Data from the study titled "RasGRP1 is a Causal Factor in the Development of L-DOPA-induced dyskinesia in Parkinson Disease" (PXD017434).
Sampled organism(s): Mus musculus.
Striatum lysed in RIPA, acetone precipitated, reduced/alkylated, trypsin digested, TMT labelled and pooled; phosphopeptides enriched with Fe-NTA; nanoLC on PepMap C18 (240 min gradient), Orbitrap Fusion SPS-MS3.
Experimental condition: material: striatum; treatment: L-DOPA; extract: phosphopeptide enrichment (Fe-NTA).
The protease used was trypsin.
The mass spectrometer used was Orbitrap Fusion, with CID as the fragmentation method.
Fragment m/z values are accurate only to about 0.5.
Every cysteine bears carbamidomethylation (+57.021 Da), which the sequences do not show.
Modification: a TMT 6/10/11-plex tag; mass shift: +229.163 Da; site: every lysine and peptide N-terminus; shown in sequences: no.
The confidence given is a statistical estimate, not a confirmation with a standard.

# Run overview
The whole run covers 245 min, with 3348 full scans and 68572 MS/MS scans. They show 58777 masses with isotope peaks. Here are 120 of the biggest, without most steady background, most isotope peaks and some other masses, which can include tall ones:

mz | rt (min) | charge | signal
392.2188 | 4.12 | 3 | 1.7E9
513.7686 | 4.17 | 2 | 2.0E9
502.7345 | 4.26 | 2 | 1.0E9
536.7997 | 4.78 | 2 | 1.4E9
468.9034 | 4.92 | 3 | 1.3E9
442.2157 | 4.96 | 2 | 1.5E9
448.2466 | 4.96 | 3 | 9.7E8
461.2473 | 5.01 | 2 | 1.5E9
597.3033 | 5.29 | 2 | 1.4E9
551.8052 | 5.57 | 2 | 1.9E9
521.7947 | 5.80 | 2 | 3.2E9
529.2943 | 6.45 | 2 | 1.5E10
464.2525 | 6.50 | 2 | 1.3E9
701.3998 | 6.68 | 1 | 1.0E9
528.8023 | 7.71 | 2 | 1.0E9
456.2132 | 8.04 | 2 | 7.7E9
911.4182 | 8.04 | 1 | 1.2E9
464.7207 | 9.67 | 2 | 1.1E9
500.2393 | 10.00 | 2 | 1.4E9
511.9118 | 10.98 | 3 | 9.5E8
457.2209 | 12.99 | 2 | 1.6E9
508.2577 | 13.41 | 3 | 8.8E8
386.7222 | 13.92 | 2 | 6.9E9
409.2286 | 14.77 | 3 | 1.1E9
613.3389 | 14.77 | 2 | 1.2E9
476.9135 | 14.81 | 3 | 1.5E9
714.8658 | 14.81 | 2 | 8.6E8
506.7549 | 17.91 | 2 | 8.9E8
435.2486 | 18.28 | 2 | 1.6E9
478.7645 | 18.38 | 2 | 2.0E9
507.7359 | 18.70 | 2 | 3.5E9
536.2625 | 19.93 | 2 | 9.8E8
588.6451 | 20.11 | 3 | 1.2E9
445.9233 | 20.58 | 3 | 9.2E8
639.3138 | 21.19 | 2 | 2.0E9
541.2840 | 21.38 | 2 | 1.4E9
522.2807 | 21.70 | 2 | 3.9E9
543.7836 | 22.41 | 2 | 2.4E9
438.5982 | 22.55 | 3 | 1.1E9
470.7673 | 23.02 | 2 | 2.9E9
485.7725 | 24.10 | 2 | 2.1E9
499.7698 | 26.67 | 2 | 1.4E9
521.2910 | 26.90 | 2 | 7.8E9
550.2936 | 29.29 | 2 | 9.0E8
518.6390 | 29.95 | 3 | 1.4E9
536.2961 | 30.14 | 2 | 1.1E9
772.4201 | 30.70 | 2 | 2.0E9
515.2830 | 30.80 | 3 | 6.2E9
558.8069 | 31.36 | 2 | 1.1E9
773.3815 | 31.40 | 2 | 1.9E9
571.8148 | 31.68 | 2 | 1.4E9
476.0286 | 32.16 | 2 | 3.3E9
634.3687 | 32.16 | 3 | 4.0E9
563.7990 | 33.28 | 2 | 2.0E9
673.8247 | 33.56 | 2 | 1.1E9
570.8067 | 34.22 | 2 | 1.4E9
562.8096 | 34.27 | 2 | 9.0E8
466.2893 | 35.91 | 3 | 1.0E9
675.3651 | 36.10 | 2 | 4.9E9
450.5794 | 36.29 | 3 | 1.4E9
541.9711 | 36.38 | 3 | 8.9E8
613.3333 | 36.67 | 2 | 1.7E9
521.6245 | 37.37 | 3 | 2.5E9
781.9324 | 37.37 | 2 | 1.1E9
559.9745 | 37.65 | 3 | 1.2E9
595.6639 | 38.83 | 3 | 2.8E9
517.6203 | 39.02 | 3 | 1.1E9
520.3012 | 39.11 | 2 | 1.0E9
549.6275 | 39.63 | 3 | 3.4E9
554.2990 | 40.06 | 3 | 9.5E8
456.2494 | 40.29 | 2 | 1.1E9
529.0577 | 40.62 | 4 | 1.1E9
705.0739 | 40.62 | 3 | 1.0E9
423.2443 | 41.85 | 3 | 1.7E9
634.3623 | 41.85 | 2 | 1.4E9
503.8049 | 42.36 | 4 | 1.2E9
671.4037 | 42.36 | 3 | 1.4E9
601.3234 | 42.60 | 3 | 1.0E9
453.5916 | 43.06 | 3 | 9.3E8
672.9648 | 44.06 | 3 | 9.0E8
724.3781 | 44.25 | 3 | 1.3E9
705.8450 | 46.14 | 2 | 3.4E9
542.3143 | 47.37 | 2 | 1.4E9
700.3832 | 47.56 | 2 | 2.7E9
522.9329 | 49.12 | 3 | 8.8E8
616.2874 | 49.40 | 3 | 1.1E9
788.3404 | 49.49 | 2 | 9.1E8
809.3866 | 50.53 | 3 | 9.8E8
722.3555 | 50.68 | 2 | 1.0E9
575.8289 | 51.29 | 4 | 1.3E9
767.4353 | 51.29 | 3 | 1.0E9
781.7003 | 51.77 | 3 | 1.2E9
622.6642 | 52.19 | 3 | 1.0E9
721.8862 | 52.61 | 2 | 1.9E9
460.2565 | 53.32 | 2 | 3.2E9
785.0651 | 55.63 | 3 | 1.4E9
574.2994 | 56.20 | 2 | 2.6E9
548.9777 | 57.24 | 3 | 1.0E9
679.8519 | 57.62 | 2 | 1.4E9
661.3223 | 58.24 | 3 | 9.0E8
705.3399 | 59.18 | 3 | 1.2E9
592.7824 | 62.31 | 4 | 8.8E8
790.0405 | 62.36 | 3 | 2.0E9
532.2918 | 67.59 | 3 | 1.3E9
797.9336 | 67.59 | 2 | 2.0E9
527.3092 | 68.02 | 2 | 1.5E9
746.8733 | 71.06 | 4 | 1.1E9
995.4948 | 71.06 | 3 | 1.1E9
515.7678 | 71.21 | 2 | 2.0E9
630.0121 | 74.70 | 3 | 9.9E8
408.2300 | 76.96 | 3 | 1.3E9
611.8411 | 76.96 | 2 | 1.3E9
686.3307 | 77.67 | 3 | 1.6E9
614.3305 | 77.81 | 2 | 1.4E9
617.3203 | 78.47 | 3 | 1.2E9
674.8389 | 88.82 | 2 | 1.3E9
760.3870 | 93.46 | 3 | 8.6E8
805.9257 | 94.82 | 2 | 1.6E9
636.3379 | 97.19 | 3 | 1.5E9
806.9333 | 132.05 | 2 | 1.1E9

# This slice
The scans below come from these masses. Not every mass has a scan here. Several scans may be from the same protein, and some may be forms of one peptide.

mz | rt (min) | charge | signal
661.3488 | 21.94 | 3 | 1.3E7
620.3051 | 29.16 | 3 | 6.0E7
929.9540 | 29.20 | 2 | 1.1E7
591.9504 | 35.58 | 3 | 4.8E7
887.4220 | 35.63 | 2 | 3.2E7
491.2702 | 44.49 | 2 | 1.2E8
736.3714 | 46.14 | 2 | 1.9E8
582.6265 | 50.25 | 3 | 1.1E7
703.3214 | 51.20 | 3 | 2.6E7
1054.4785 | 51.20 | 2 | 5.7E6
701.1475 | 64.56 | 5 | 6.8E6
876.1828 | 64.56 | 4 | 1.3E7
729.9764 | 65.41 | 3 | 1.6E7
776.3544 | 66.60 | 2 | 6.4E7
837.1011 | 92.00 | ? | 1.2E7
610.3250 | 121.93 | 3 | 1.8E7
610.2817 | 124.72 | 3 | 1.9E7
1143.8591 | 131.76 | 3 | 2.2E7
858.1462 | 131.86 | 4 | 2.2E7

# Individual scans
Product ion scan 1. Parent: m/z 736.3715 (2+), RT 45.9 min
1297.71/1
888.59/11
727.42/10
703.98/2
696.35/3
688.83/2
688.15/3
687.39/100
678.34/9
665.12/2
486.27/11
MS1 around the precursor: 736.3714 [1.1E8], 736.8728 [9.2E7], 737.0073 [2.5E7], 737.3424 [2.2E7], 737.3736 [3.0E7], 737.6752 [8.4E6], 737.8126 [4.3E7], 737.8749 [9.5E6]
Match: TATSASAS[Phospho]PTLR (prob. 35%) or TATS[Phospho]ASASPTLR (prob. 10%) or TATSAS[Phospho]ASPTLR (prob. 5%) or another sequence or form (prob. 50%)
The doubt is over which residue is modified.
From: Auxilin (Dnajc6, Q80TZ3), if the peptide is right
Peak identities for the first candidate:
- 486.27: y4
- 687.39: parent-98^2
- 727.42: parent-18^2
- 888.59: b8-98
- 1297.71: b11

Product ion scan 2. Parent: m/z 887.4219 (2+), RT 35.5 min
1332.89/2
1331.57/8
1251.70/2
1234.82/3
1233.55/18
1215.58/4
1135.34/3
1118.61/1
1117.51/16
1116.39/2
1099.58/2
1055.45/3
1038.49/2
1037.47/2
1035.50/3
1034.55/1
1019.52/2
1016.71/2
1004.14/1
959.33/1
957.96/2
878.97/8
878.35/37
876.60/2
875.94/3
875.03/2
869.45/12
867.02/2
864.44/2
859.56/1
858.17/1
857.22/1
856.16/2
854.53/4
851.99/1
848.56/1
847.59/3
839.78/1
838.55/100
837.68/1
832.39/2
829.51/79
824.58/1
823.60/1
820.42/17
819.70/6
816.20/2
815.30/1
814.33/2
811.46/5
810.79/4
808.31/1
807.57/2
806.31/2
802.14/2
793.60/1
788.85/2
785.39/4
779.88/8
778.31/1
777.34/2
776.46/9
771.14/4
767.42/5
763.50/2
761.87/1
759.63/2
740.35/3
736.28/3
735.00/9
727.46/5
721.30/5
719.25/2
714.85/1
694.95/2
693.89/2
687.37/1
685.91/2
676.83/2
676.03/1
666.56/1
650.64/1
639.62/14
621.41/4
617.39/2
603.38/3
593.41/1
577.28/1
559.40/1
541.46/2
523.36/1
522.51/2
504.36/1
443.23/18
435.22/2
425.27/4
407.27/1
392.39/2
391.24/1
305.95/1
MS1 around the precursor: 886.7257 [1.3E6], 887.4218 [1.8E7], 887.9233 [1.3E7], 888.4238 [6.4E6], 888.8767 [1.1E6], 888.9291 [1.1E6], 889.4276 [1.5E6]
Match: GSS[Phospho]PTHSATPVHTSV (prob. 90%) or GS[Phospho]SPTHSATPVHTSV (prob. 5%)
The doubt is over which residue is modified.
From: Phosphatidylinositol-3-phosphate phosphatase MTMR1 (Mtmr1, Q9Z2C4)
Peak identities for the first candidate:
- 425.27: y4-18
- 443.23: y4 or b3-98
- 621.41: y6-18
- 639.62: y6
- 721.30: b5-18
- 735.00: b12^2
- 740.35: y7
- 776.46: b13-18^2
- 779.88: b14-98^2
- 811.46: y8
- 838.55: parent-98^2
- 878.35: parent-18^2
- 1035.50: y10
- 1117.51: b9-18
- 1135.34: b9
- 1215.58: y12-18
- 1233.55: y12
- 1331.57: b11

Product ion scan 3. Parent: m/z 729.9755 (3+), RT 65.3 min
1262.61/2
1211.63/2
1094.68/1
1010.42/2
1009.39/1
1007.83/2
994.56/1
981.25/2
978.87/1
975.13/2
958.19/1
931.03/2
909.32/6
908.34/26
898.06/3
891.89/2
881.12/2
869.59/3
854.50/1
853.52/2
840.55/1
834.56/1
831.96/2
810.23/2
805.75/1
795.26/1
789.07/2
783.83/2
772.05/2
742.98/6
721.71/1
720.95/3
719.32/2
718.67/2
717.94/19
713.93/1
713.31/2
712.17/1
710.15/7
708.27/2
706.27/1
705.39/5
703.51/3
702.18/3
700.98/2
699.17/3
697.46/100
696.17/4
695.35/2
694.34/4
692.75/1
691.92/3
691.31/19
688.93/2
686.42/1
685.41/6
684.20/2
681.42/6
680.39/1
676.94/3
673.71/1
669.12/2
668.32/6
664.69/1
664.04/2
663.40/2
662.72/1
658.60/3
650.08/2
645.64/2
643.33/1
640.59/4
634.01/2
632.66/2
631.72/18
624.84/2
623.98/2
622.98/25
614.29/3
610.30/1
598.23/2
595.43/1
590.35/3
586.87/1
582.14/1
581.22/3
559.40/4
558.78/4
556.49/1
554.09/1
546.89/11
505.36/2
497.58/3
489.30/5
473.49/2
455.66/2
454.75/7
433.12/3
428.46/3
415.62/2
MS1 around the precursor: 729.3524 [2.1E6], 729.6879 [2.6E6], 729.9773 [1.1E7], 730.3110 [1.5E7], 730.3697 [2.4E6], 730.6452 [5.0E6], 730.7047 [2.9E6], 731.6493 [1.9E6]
Match: HGSLS[Phospho]ADDSTPDTS[Phospho]PGVR (prob. 50%) or HGS[Phospho]LSADDSTPDTS[Phospho]PGVR (prob. 40%)
The doubt is over which residue is modified.
From: C2 calcium-dependent domain-containing protein 4C (C2cd4c, Q5HZI2)
Peak identities for the first candidate:
- 546.89: b8^2
- 590.35: b9^2
- 598.23: y6-98
- 631.72: b10-18^2
- 696.17: y6
- 697.46: parent-98^3
- 831.96: b14-98^2
- 908.34: y8
- 909.32: y8 iso1
- 1211.63: y11

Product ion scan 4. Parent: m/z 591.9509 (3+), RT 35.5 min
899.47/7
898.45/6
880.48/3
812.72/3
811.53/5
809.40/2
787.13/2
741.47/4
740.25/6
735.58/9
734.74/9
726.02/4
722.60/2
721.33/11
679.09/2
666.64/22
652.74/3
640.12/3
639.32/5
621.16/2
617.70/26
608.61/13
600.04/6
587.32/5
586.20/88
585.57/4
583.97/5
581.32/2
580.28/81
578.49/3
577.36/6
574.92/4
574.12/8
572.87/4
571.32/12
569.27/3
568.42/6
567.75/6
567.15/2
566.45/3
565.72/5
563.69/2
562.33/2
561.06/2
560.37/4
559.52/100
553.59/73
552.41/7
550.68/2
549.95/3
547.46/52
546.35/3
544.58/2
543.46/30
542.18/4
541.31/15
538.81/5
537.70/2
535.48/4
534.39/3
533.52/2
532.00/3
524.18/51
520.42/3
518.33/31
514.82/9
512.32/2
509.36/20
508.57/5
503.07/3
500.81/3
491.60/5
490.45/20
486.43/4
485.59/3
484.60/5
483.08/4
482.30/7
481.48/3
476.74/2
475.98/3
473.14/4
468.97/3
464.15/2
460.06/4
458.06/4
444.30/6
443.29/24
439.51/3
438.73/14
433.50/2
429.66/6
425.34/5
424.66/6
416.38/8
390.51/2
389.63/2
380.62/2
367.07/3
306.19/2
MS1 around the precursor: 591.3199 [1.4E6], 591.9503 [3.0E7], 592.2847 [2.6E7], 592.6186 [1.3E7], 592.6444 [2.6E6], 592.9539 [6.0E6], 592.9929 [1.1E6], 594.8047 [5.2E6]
Match: GSS[Phospho]PTHSATPVHTSV (prob. 70%) or GS[Phospho]SPTHSATPVHTSV (prob. 15%) or GSSPT[Phospho]HSATPVHTSV (prob. 10%)
The doubt is over which residue is modified.
From: Phosphatidylinositol-3-phosphate phosphatase MTMR1 (Mtmr1, Q9Z2C4)
Peak identities for the first candidate:
- 306.19: y3
- 438.73: b6^2
- 443.29: y4 or b3-98
- 490.45: b12^3
- 524.18: b13^3
- 541.31: b3
- 559.52: parent-98^3
- 586.20: parent-18^3
- 617.70: y12^2 or b11-98^2
- 639.32: y6
- 666.64: b11^2
- 721.33: b5-18
- 734.74: b12^2
- 898.45: y9

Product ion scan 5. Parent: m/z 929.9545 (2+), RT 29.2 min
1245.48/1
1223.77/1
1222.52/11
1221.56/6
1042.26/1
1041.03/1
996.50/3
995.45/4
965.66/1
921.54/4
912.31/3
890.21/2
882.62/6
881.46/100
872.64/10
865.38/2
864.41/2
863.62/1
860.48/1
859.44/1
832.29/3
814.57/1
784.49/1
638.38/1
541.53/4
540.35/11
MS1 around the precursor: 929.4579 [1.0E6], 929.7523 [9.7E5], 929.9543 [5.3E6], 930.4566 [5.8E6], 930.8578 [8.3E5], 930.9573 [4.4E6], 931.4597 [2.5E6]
Match: RAT[Phospho]PEPGPESGQAPR (prob. 60%) or another sequence or form (prob. 40%)
From: C2 calcium-dependent domain-containing protein 4C (C2cd4c, Q5HZI2), if the peptide is right
Peak identities:
- 540.35: b3-98
- 541.53: b3-98 iso1
- 863.62: b6-98
- 881.46: parent-98^2
- 995.45: y10
- 996.50: y10 iso1
- 1221.56: y12

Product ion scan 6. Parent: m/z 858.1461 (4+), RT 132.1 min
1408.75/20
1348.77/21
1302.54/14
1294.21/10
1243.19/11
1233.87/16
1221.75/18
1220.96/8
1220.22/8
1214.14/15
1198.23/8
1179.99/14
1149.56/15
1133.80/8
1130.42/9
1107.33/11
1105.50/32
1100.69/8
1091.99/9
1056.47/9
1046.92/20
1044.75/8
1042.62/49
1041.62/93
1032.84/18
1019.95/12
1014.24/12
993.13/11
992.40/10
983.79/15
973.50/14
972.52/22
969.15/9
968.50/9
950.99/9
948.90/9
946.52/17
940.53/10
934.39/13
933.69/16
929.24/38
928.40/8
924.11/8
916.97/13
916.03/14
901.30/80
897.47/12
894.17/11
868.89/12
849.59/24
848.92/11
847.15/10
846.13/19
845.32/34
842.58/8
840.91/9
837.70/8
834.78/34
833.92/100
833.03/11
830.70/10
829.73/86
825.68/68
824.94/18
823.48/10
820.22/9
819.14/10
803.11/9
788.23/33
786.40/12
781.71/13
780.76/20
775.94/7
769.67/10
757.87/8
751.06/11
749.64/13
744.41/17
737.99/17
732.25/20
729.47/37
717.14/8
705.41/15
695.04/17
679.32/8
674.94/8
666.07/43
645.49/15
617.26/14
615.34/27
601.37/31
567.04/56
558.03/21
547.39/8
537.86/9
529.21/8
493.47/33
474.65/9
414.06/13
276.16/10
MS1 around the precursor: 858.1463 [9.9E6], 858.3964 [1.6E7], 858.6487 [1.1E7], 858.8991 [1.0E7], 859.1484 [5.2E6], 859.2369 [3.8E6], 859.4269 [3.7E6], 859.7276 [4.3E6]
Match: VDNSSLTGESEPQTRS[Phospho]PDFTNENPLETR (prob. 85%) or VDNSSLTGESEPQTRSPDFT[Phospho]NENPLETR (prob. 10%)
The doubt is over which residue is modified.
From: Sodium/potassium-transporting ATPase subunit alpha-1 (Atp1a1, Q8VDN2)
Peak identities for the first candidate:
- 276.16: y2
- 615.34: y5
- 645.49: b4
- 729.47: y6
- 732.25: b5
- 833.92: parent-98^4
- 845.32: b6
- 846.13: b6 iso1
- 916.03: b15^2
- 928.40: b7-18
- 929.24: y15^2 or y24^3
- 946.52: b7
- 972.52: y8
- 973.50: y8 iso1
- 993.13: y16^2
- 1041.62: y17^2
- 1056.47: b18-98^2 or y9-17
- 1100.69: y19-98^2
- 1105.50: b18^2
- 1149.56: y19^2
- 1214.14: y20^2
- 1348.77: b11

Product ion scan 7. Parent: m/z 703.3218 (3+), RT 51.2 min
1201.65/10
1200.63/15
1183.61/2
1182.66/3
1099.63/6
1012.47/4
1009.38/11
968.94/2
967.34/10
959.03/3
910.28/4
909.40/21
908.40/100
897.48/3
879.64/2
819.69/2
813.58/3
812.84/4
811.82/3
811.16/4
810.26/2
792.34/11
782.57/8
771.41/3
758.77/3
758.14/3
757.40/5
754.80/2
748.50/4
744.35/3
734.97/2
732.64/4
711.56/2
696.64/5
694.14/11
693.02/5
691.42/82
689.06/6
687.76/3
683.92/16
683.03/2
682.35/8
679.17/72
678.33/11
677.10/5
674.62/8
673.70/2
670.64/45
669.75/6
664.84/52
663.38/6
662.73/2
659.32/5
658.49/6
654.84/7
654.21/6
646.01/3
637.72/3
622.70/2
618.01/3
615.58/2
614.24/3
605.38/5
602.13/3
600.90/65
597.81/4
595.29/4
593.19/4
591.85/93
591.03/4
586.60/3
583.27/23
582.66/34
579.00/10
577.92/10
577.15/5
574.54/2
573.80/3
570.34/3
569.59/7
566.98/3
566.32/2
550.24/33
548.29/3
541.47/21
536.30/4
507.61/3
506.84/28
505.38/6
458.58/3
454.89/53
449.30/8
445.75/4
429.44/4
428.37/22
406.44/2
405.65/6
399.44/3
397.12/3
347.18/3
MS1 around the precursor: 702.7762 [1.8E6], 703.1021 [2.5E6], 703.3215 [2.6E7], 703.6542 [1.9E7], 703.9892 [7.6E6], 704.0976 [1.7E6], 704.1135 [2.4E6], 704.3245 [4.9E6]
Match: HGSLSADDSTPDTS[Phospho]PGVR (prob. 98%)
From: C2 calcium-dependent domain-containing protein 4C (C2cd4c, Q5HZI2)
Peak identities:
- 428.37: y4
- 429.44: y4 iso1
- 449.30: b7^2
- 454.89: y8^2
- 506.84: b8^2
- 541.47: b9-18^2
- 550.24: b9^2
- 591.85: b10-18^2
- 595.29: y5
- 600.90: b10^2
- 670.64: parent-98^3
- 678.33: y6-18
- 694.14: y14-98^2
- 711.56: b5
- 782.57: b6
- 792.34: b14-98^2
- 897.48: b7
- 908.40: y8
- 909.40: y8 iso1
- 967.34: b17^2
- 1009.38: y9
- 1012.47: b8
- 1099.63: b9
- 1200.63: b10
- 1201.65: b10 iso1

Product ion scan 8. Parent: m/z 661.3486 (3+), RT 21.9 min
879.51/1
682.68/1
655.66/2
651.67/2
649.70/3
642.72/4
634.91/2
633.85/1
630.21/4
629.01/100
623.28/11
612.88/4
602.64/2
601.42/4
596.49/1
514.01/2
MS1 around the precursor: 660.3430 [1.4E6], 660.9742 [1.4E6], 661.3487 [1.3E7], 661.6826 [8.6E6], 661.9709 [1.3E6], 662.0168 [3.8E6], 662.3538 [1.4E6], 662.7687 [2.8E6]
Match: SKS[Phospho]DNSSHPQK (prob. 35%) or S[Phospho]KSDNSSHPQK (prob. 25%) or SKSDNSS[Phospho]HPQK (prob. 15%) or SKSDNS[Phospho]SHPQK (prob. 10%)
The doubt is over which residue is modified.
From: Sphingosine 1-phosphate receptor 1 (S1pr1, O08530)
Peak identities for the first candidate:
- 514.01: y7^2
- 601.42: y3
- 623.28: b7^2
- 629.01: parent-98^3
- 642.72: b8-98^2

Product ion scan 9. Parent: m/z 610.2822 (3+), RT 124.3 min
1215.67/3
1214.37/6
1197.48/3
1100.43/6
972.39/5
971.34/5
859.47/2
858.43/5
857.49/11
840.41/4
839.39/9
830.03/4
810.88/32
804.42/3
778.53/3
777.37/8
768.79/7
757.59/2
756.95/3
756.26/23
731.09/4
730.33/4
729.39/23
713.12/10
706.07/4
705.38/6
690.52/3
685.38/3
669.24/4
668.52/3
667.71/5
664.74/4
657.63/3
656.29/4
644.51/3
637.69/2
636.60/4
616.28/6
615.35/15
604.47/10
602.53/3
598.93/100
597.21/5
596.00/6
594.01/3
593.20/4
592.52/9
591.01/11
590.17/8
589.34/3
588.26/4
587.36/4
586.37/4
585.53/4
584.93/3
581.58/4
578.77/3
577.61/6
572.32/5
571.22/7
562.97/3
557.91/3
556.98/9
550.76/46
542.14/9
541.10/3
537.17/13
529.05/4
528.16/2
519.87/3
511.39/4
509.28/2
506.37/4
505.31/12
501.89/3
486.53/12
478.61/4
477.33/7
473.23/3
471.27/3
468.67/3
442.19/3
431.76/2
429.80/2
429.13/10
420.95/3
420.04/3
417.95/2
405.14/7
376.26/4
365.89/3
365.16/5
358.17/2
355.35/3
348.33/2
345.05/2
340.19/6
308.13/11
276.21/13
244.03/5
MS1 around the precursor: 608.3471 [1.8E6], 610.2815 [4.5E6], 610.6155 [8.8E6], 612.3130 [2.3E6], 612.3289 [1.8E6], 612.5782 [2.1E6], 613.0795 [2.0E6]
Against scan 6, the neutral mass is about 1600.73 Da lighter. The peaks in common include that scan's y2, y5 and y6.
Match: S[Phospho]PDFTNENPLETR (prob. 98%)
From: Sodium/potassium-transporting ATPase subunit alpha-1 (Atp1a1, Q8VDN2)
Peak identities:
- 276.21: y2
- 308.13: y5^2
- 365.16: y6^2
- 405.14: y3
- 486.53: b6^2 or y8^2
- 537.17: y9^2
- 550.76: b7^2
- 598.93: b8-18^2
- 604.47: parent-18^3
- 615.35: y5
- 616.28: y5 iso1
- 713.12: b10^2
- 729.39: y6
- 730.33: y6 iso1
- 756.26: b4
- 777.37: b11^2
- 839.39: b5-18
- 857.49: b5
- 971.34: b6
- 1100.43: b7

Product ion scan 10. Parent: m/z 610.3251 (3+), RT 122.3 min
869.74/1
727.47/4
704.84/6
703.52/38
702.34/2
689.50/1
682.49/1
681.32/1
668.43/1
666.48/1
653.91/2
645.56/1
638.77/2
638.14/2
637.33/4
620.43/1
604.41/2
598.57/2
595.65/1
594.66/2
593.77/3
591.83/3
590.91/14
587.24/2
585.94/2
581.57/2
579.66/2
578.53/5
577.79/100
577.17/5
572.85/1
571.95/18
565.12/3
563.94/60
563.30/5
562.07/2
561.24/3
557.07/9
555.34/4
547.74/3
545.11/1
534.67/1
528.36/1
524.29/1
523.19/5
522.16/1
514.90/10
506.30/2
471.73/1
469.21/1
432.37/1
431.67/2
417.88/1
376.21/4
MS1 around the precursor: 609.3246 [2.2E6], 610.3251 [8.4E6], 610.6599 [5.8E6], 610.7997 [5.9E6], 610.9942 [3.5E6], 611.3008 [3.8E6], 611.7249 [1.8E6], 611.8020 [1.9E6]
Match: TTGTLPS[Phospho]PQNFK (prob. 99%)
From: MAGUK p55 subfamily member 3 (Mpp3, O88910)
Peak identities:
- 376.21: y1
- 514.90: y7-98^2
- 523.19: y2
- 524.29: y2 iso1
- 547.74: b9-98^2
- 563.94: y7^2
- 577.79: parent-98^3
- 637.33: y3
- 653.91: b10^2
- 703.52: b5
- 727.47: b11^2

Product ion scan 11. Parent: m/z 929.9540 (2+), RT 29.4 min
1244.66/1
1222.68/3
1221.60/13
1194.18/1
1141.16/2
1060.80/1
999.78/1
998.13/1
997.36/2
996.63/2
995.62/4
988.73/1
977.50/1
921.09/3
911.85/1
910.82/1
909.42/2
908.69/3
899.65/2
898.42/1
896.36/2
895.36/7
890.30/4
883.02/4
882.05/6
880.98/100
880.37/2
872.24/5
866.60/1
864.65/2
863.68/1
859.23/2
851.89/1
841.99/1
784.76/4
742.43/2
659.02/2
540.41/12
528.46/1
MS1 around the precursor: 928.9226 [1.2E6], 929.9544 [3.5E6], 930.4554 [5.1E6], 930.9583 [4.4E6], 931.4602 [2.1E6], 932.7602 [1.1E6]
Match: RAT[Phospho]PEPGPESGQAPR (prob. 90%)
From: C2 calcium-dependent domain-containing protein 4C (C2cd4c, Q5HZI2)
Peak identities:
- 540.41: b3-98
- 863.68: b6-98
- 864.65: b5
- 880.98: parent-98^2
- 921.09: parent-18^2
- 995.62: y10
- 996.63: y10 iso1
- 1221.60: y12
- 1222.68: y12 iso1

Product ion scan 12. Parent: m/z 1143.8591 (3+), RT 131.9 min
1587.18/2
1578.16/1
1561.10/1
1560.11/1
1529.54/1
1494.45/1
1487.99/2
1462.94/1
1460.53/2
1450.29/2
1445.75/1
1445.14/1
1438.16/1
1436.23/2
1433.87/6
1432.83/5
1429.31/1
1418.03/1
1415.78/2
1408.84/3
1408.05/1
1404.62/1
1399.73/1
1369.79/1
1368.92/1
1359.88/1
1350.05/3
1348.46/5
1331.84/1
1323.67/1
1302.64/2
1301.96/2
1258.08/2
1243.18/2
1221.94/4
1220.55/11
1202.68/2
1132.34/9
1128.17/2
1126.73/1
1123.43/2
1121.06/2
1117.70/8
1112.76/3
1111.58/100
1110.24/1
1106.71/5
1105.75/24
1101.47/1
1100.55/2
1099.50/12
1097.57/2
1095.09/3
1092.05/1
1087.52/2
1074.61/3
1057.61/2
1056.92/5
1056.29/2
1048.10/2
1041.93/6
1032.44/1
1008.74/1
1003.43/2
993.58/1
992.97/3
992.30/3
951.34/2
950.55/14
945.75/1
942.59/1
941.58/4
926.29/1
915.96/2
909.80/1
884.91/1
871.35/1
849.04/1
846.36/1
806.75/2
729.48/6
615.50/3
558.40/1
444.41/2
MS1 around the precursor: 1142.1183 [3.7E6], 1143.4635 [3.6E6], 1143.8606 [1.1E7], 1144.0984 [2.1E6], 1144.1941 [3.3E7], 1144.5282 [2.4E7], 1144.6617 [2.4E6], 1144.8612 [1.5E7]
The same neutral mass as scan 6, at another charge and at about the same time. The peaks in common include scan 6's b18^2, y5 and y6.
Match: VDNSSLTGESEPQTRS[Phospho]PDFTNENPLETR (prob. 95%)
From: Sodium/potassium-transporting ATPase subunit alpha-1 (Atp1a1, Q8VDN2)
Peak identities:
- 444.41: b2
- 615.50: y5
- 729.48: y6
- 950.55: b16-98^2
- 1105.75: b18^2
- 1111.58: parent-98^3
- 1132.34: b9
- 1220.55: y10
- 1432.83: y12

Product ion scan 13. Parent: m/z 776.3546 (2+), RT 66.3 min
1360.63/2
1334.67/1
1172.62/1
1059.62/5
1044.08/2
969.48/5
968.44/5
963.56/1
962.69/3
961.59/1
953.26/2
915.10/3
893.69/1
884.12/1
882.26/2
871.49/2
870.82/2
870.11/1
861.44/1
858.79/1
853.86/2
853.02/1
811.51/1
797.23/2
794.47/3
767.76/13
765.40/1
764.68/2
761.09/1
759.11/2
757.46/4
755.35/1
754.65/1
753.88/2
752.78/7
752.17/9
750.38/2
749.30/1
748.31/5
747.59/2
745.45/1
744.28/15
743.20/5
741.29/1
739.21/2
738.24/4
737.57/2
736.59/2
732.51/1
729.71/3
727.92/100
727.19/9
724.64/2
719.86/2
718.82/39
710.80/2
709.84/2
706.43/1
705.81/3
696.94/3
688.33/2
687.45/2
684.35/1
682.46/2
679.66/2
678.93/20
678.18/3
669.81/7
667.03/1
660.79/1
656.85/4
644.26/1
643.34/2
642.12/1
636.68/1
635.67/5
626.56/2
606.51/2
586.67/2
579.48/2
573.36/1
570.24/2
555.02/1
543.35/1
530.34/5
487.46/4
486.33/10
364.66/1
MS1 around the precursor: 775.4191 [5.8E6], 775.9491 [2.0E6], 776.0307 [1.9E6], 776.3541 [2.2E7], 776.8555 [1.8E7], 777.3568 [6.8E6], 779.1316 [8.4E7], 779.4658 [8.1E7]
Match: T[Phospho]ATSASAS[Phospho]PTLR (prob. 30%) or T[Phospho]ATSAS[Phospho]ASPTLR (prob. 25%) or TAT[Phospho]SAS[Phospho]ASPTLR (prob. 20%) or TAT[Phospho]SASAS[Phospho]PTLR (prob. 15%) or another sequence or form (prob. 10%)
The doubt is over which residue is modified.
From: Auxilin (Dnajc6, Q80TZ3)
Peak identities for the first candidate:
- 486.33: y4
- 487.46: y4 iso1
- 643.34: b5-98
- 727.19: parent-98^2
- 794.47: y7-17
- 968.44: b8-98
- 969.48: y9

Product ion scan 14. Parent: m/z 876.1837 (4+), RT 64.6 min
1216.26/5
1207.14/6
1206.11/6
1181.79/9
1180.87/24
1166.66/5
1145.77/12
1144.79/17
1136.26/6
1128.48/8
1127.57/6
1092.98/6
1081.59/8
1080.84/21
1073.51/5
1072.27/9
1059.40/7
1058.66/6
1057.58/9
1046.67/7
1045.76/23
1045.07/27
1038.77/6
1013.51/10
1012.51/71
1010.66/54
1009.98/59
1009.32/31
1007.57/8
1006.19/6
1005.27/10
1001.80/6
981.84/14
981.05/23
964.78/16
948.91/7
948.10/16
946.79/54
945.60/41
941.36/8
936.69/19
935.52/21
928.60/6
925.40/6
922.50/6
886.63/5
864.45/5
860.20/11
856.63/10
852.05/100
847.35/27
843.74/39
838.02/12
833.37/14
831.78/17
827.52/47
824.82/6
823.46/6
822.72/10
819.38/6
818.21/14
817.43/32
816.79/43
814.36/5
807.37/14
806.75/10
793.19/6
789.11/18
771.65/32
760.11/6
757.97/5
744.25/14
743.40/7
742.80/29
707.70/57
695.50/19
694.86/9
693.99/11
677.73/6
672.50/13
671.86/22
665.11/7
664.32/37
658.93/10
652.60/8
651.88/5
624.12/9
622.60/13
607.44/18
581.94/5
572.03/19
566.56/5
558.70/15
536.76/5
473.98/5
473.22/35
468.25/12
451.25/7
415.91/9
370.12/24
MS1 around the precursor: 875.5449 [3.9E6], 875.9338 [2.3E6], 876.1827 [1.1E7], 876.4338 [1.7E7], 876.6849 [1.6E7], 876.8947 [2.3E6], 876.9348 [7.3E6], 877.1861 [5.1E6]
Match: AS[Phospho]PVPEDHAEAAGAEQGGESTEGNAKPK (prob. 99%)
From: Opioid growth factor receptor-like protein 1 (Ogfrl1, Q8VE52)
Peak identities:
- 415.91: y3^2
- 468.25: b2
- 473.22: y2
- 572.03: b8^2
- 607.44: b9^2
- 664.32: b4
- 671.86: b10^2
- 693.99: b12-98^2
- 695.50: y9^2
- 707.70: b11^2
- 742.80: b12^2
- 757.97: b14-98^2
- 771.65: b13^2
- 806.75: b14^2
- 822.72: b15-98^2
- 833.37: y21^3
- 852.05: parent-98^4
- 886.63: b16-98^2
- 935.52: b16^2
- 945.60: y14^2
- 946.79: y24^3
- 981.05: y15^2
- 1009.98: y16^2
- 1010.66: b26^3
- 1012.51: y26^3
- 1045.07: y17^2
- 1080.84: y18^2
- 1166.66: b22-98^2
- 1180.87: y20^2

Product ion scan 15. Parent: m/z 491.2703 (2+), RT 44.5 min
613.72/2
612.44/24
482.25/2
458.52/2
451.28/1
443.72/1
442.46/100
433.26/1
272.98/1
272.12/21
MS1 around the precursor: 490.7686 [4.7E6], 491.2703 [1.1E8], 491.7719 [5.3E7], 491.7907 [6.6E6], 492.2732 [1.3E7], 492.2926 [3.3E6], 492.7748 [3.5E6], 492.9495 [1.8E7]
Match: unidentified

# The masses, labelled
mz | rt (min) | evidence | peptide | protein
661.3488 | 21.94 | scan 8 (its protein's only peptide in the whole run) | SKS[Phospho]DNSSHPQK (site uncertain) | S1pr1 (rests on one peptide)
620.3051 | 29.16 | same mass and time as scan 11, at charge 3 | RAT[Phospho]PEPGPESGQAPR | C2cd4c
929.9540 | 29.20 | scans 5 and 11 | RAT[Phospho]PEPGPESGQAPR | C2cd4c
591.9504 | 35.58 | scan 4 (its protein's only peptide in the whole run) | GSS[Phospho]PTHSATPVHTSV (site uncertain) | Mtmr1 (rests on one peptide)
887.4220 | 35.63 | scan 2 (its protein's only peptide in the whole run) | GSS[Phospho]PTHSATPVHTSV (site uncertain) | Mtmr1 (rests on one peptide)
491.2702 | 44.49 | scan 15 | no label | -
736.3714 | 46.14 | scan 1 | TATSASAS[Phospho]PTLR (only a guess) | Dnajc6, if the peptide is right
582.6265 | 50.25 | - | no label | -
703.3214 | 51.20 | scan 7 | HGSLSADDSTPDTS[Phospho]PGVR | C2cd4c
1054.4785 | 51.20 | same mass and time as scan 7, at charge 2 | HGSLSADDSTPDTS[Phospho]PGVR | C2cd4c
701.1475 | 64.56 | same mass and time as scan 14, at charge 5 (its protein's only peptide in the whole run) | AS[Phospho]PVPEDHAEAAGAEQGGESTEGNAKPK | Ogfrl1 (rests on one peptide)
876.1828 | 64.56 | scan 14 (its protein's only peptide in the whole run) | AS[Phospho]PVPEDHAEAAGAEQGGESTEGNAKPK | Ogfrl1 (rests on one peptide)
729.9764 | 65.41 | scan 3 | HGSLS[Phospho]ADDSTPDTS[Phospho]PGVR (site uncertain) | C2cd4c
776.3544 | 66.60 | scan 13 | T[Phospho]ATSASAS[Phospho]PTLR (site uncertain) | Dnajc6
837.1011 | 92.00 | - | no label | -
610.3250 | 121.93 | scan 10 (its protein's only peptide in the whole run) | TTGTLPS[Phospho]PQNFK | Mpp3 (rests on one peptide)
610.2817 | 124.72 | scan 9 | S[Phospho]PDFTNENPLETR | Atp1a1
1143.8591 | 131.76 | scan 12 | VDNSSLTGESEPQTRS[Phospho]PDFTNENPLETR | Atp1a1
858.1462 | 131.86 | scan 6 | VDNSSLTGESEPQTRS[Phospho]PDFTNENPLETR (site uncertain) | Atp1a1

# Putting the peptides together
- Scans 3, 7 and 11: 2 peptides of C2 calcium-dependent domain-containing protein 4C (C2cd4c, Q5HZI2). These scans cover residues 257-274 and 280-294 of its 419 residues. Scan 5 may belong here too.
- Scans 6, 9 and 12: 2 peptides of Sodium/potassium-transporting ATPase subunit alpha-1 (Atp1a1, Q8VDN2). These scans cover residues 213-240 of its 1023 residues.